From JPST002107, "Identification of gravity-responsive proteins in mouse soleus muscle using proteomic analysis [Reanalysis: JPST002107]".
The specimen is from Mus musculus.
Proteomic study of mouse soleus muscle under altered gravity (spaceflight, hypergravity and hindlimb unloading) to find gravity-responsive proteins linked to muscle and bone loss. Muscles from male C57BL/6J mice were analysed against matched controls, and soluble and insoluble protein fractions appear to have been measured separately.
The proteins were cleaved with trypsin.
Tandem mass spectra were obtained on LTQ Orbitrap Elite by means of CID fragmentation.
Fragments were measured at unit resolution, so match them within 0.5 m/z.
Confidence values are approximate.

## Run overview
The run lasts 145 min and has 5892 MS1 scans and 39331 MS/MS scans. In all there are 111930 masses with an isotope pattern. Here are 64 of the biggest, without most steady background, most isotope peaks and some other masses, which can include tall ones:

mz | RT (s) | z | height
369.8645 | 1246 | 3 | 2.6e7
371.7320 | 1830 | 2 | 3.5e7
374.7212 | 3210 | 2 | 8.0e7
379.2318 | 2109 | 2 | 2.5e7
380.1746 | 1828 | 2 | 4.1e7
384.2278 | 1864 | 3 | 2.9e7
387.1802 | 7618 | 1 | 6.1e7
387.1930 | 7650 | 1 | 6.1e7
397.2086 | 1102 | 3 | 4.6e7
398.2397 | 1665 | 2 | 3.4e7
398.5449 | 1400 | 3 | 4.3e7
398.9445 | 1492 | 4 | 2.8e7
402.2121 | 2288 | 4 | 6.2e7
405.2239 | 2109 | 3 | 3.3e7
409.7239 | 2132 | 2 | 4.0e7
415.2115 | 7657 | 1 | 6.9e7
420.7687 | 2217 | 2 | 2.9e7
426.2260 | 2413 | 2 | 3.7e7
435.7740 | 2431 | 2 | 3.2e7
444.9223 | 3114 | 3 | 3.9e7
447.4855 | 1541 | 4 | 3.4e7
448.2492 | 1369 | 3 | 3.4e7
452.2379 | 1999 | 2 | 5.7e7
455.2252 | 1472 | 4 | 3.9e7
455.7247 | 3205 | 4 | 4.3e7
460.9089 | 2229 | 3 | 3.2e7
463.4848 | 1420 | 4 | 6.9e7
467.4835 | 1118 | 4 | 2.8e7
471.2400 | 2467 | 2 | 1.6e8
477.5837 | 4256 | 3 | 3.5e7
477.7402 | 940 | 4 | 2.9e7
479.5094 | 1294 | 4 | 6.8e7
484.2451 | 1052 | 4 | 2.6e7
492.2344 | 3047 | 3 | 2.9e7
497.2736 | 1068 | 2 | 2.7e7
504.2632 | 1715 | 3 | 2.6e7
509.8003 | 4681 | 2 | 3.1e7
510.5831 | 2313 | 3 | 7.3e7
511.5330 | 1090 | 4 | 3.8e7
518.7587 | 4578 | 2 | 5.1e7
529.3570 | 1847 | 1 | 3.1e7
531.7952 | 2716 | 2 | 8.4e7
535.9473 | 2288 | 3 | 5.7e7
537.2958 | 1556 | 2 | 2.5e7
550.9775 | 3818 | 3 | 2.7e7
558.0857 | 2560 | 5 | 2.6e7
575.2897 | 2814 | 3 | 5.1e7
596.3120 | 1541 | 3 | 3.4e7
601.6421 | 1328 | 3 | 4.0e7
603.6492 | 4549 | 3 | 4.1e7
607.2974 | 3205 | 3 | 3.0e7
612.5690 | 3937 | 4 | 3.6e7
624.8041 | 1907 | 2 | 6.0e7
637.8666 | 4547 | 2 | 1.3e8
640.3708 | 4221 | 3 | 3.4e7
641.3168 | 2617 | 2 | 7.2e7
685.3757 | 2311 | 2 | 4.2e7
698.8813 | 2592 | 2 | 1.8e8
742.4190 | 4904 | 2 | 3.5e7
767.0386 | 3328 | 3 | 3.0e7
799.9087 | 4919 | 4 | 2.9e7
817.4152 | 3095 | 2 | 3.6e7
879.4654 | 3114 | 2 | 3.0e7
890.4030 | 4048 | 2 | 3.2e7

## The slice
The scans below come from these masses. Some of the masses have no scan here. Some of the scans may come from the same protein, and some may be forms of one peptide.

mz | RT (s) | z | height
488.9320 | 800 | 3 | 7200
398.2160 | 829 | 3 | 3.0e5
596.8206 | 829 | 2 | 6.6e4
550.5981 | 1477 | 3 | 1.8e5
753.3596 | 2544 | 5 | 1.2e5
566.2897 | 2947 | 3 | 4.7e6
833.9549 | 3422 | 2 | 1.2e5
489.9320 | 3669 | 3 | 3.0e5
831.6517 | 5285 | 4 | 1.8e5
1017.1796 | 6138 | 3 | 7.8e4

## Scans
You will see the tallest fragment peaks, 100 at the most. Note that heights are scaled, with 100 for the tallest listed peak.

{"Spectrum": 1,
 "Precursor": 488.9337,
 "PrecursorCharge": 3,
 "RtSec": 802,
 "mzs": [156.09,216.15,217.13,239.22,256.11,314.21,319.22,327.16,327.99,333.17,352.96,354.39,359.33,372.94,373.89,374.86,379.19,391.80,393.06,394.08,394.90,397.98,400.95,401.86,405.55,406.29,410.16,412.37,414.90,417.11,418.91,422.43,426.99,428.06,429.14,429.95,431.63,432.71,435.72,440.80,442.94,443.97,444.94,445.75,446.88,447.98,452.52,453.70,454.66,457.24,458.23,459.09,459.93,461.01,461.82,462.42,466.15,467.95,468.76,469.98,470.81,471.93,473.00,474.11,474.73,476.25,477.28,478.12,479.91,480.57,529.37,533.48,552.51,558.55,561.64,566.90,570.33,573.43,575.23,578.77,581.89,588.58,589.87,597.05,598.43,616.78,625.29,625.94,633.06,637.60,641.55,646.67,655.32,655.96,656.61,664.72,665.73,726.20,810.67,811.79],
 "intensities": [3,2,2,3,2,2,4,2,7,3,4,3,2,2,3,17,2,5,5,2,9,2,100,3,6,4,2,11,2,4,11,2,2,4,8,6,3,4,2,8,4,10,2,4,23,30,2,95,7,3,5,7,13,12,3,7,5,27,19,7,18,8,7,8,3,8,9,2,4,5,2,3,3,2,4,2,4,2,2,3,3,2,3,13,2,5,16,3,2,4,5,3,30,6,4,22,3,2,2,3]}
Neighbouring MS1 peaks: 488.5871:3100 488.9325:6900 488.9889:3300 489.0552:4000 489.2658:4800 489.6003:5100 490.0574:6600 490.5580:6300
Peaks accounted for: y(6) (655.32), y(11)+++ (374.86), b(6)-NH3 (625.29), y(12)++ (597.05), y(8)++ (412.37), y(9)++ (440.80), y(1) (156.09), b(4) (457.24)
Interpretation: (cam)-SKALKGPAPAHGHH
Est. probability: 15%
Competing matches: SKALK(cam)GPAPAHGHH, 15%; SK(cam)ALKGPAPAHGHH, 5%
Same sequence; the site is what is uncertain.

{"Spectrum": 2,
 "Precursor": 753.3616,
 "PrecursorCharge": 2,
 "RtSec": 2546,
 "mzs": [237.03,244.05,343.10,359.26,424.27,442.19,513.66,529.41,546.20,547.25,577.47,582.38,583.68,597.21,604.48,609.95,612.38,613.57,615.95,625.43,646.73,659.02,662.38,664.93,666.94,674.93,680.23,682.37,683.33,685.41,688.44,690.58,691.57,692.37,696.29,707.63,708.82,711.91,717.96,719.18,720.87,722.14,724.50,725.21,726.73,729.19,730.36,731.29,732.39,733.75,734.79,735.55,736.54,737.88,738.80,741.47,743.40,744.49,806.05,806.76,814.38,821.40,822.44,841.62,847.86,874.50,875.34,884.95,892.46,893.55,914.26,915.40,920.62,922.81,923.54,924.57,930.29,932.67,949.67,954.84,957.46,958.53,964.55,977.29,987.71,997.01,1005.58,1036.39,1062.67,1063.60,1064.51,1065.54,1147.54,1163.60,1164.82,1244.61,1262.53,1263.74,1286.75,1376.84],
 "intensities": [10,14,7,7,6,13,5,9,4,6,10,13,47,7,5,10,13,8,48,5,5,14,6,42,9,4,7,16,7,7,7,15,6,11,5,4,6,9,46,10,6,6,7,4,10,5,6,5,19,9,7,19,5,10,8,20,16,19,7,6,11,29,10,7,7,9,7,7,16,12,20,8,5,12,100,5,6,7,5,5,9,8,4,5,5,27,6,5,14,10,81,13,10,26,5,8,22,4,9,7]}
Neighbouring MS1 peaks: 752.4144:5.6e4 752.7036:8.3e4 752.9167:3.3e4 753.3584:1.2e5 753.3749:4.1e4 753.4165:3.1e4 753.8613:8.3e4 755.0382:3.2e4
Peaks accounted for: y(9) (1064.51), y(13)++ (717.96), y(7) (821.40), y(10) (1163.60), b(12) (1262.53), precursor-H2O++ (744.49), y(12)++ (682.37), y(2) (244.05), y(10)++ (582.38), y(9) M+1 (1065.54), b(5) (442.19), b(8) (814.38), y(6) (692.37), b(11) (1147.54), y(7) M+1 (822.44), y(5) (529.41), b(12)-H2O (1244.61), y(3) (359.26), b(7) (685.41), b(4) (343.10), b(5)-H2O (424.27), b(9) (977.29)
Interpretation: AAAEVN(deam)QEYGLDPK
Est. probability: 90%
Competing matches: AAAEVNQ(deam)EYGLDPK, 10%
Same sequence; the site is what is uncertain.

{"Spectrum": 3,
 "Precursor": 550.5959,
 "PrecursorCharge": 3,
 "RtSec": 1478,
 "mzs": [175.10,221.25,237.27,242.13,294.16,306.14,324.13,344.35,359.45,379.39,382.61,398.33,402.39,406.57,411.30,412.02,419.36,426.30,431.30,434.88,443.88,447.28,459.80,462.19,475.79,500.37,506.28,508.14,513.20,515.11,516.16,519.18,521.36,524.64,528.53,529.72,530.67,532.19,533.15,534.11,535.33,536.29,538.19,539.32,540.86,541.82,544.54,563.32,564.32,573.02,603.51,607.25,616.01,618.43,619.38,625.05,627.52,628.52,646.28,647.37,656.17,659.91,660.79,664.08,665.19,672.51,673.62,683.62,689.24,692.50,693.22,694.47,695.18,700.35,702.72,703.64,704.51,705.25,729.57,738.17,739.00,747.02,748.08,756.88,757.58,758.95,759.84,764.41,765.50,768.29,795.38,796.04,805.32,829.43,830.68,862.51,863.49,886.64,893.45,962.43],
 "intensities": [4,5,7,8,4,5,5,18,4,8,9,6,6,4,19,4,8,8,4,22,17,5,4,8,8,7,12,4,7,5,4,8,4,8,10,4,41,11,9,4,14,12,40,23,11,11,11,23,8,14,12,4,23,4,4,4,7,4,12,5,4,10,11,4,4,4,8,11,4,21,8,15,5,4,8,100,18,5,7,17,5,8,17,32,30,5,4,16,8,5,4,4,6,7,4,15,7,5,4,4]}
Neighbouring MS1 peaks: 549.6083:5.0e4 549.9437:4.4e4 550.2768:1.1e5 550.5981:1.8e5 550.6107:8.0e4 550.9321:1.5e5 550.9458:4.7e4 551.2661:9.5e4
Peaks accounted for: y(12)++ (756.88), y(5) (563.32), y(11)++ (692.50), y(7)++ (443.88), b(6) (764.41), b(4)-NH3 or b(8)-H2O++ (535.33), b(9)++ (573.02), b(10)++ (646.28), y(4) (506.28), b(8)++ (544.54), b(6)++ or b(9)+++ (382.61), b(11)++ (702.72), y(6)++ (379.39), y(5) M+1 (564.32), y(11)+++ (462.19), b(6) M+1 (765.50), y(1) (175.10), b(7) (893.45)
Interpretation: HEERPDEH(cam)GFIAR
Est. probability: 70%

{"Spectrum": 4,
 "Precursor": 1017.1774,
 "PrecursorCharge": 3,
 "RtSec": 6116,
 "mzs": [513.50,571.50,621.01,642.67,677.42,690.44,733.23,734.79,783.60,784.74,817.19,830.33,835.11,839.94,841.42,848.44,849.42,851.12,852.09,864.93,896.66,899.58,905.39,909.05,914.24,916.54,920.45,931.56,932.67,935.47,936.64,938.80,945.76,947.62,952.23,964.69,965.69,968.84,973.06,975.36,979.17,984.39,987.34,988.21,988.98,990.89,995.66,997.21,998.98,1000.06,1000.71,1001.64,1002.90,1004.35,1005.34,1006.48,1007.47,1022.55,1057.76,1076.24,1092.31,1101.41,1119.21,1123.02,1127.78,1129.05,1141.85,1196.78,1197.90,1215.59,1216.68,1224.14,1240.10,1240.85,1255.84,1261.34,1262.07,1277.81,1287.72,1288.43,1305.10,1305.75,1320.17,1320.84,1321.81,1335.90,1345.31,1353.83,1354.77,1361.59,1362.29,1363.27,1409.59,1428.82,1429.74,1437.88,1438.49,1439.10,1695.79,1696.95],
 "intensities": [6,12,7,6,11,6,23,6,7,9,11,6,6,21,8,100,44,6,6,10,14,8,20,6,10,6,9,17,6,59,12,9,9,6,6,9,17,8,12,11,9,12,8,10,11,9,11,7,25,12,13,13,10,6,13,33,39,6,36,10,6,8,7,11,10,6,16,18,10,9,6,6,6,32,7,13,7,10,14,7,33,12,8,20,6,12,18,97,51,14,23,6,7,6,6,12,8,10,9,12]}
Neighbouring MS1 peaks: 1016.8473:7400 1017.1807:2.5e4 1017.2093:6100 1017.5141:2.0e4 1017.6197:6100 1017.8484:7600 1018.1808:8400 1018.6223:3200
Peaks accounted for: y(7) (848.44), b(12) (1353.83), y(8) (935.47), y(7) M+1 (849.42), y(9) (1006.48), y(22)++ (1240.85), y(15)-H2O++ (839.94), y(16)++ (905.39), b(24)++ (1345.31), y(16)-H2O++ (896.66), b(23)++ (1287.72), y(8) M+1 (936.64), y(15) (1696.95), y(26)+++ (984.39), b(12)++ (677.42), b(10) (1127.78), b(15)++ (864.93), b(26)++ (1438.49), b(16)-H2O++ (899.58), b(11)++ (621.01), b(18)++ (1022.55), y(7)-H2O (830.33)
Interpretation: VLELDNVKSEIIPMFSN(deam)LASDEQDSVR
Est. probability: 65%
Competing matches: VLELDNVKSEIIPMFSNLASDEQDSVR at M+1, 15%
A deamidated peptide is hard to tell from a heavier isotope of the unmodified one.

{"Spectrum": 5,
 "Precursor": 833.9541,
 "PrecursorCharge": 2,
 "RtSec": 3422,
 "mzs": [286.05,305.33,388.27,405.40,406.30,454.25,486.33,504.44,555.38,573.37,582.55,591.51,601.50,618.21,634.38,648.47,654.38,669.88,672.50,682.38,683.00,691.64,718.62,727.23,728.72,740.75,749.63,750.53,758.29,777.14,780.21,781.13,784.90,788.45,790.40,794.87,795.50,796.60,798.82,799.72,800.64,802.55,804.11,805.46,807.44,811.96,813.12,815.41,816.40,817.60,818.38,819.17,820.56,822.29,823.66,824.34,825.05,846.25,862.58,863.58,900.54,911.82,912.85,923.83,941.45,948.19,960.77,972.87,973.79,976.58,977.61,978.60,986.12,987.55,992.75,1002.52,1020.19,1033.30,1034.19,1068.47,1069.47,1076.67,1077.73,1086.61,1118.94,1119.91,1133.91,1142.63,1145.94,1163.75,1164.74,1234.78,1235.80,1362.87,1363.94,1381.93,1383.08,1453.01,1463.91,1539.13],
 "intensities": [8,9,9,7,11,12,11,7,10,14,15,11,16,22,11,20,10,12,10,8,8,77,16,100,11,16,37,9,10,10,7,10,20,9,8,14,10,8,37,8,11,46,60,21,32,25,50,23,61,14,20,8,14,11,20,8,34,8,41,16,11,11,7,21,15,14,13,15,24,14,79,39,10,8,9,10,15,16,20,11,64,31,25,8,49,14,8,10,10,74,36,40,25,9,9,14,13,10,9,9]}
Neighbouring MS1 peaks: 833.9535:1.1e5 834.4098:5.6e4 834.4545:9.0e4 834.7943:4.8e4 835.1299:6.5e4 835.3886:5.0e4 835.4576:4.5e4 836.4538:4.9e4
Peaks accounted for: y(14)++ (727.23), y(9) (977.61), y(13)++ (691.64), y(11) (1163.75), y(8) (862.58), y(12) (1234.78), y(9) M+1 (978.60), y(7) (749.63), y(11) M+1 (1164.74), precursor-H2O++ (825.05), y(10) (1076.67), y(10) M+1 (1077.73), y(12) M+1 (1235.80), b(8) (805.46), y(6) (648.47), y(8) M+1 (863.58), y(11)++ (582.55), y(13) (1381.93), b(6)-H2O (573.37), y(13) M+1 (1383.08), y(4) (406.30), b(9)-H2O (900.54), b(6) (591.51), b(5)-H2O (486.33), b(7)-H2O (672.50), y(14) (1453.01), b(14) (1463.91), y(7) M+1 (750.53), y(3) (305.33), b(13) (1362.87), y(4)-H2O (388.27), a(4) (405.40), b(5) (504.44)
Interpretation: TLAFASVDLTNKTTGK
Est. probability: 99%

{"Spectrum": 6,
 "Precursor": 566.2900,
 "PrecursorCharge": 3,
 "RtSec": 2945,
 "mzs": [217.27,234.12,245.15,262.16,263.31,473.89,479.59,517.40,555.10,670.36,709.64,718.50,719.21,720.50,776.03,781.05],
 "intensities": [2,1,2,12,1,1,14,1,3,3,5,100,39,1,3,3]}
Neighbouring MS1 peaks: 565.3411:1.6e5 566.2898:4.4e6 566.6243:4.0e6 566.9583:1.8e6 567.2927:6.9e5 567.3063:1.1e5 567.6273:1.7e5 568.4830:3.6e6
Peaks accounted for: -
Interpretation: no reliable match

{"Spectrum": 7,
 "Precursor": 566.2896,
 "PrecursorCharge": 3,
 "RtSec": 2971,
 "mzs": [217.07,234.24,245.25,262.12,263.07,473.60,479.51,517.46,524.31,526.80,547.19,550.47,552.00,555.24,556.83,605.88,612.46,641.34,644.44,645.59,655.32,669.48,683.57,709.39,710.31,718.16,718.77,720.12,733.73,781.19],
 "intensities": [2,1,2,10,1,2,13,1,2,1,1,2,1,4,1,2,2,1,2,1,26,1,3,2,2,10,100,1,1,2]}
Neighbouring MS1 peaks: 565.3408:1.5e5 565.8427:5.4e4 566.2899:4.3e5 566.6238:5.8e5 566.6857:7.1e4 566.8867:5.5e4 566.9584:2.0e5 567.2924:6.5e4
Peaks accounted for: y(11)++ (655.32), y(12)+++ or b(8)-H2O++ (479.51), y(2) (262.12), b(12)++ or b(6) (718.16), y(2)-NH3 (245.25)
Interpretation: FLQDTIEEM(ox)ALKN(deam)K
Est. probability: 45%

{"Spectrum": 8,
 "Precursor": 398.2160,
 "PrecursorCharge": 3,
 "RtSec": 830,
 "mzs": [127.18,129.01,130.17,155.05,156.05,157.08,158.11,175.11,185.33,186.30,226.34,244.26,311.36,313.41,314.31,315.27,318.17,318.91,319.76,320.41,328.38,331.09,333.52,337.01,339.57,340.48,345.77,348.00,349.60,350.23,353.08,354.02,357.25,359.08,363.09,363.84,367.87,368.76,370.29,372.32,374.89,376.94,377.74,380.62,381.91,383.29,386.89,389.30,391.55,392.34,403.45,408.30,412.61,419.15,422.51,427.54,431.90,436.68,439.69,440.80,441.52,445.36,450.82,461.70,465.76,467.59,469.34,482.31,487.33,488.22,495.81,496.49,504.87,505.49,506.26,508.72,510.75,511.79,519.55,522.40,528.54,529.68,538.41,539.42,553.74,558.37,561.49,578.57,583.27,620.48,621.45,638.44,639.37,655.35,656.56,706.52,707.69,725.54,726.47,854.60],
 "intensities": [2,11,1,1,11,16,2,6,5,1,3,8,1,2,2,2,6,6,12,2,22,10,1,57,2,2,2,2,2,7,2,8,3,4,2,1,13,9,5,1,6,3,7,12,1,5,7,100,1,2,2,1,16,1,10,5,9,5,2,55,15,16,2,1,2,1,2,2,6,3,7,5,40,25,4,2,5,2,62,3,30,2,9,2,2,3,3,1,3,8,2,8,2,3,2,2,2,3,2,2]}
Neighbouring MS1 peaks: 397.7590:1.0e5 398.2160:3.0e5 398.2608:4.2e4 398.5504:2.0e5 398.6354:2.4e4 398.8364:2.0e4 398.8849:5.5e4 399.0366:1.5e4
Peaks accounted for: b(11)++ (519.55), y(10)+++ (337.01), y(9)++ (440.80), y(10)++ (504.87), y(6)++ (328.38), a(2) or b(3)++ (157.08), y(8)++ (412.61), y(1) (156.05), b(9)++ (422.51), b(6) (538.41), y(4)++ (244.26), y(3) (350.23), y(4) (487.33), b(7)++ (318.17), b(4) (370.29), y(6) (655.35), y(5) (558.37), y(4) M+1 (488.22), y(11)++ (561.49), b(3) (313.41), b(6) M+1 (539.42)
Interpretation: ALKGPAPAHGHH
Est. probability: 99%

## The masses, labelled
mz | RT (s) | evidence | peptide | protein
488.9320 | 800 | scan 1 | (cam)-SKALKGPAPAHGHH (only a guess) | Atp5mj, if the peptide is right
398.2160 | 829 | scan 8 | ALKGPAPAHGHH | Atp5mj
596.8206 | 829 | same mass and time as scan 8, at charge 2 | ALKGPAPAHGHH | Atp5mj
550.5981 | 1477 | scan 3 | HEERPDEH(cam)GFIAR (uncertain) | Hspb6, if the peptide is right
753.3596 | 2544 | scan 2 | AAAEVN(deam)QEYGLDPK (site uncertain) | Fh
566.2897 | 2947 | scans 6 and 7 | FLQDTIEEM(ox)ALKN(deam)K (only a guess) | Letm1, if the peptide is right
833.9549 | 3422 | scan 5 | TLAFASVDLTNKTTGK | Acot13
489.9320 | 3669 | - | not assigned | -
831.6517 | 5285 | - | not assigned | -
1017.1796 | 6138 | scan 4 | VLELDNVKSEIIPMFSN(deam)LASDEQDSVR (uncertain) | Ppp2r1a, if the peptide is right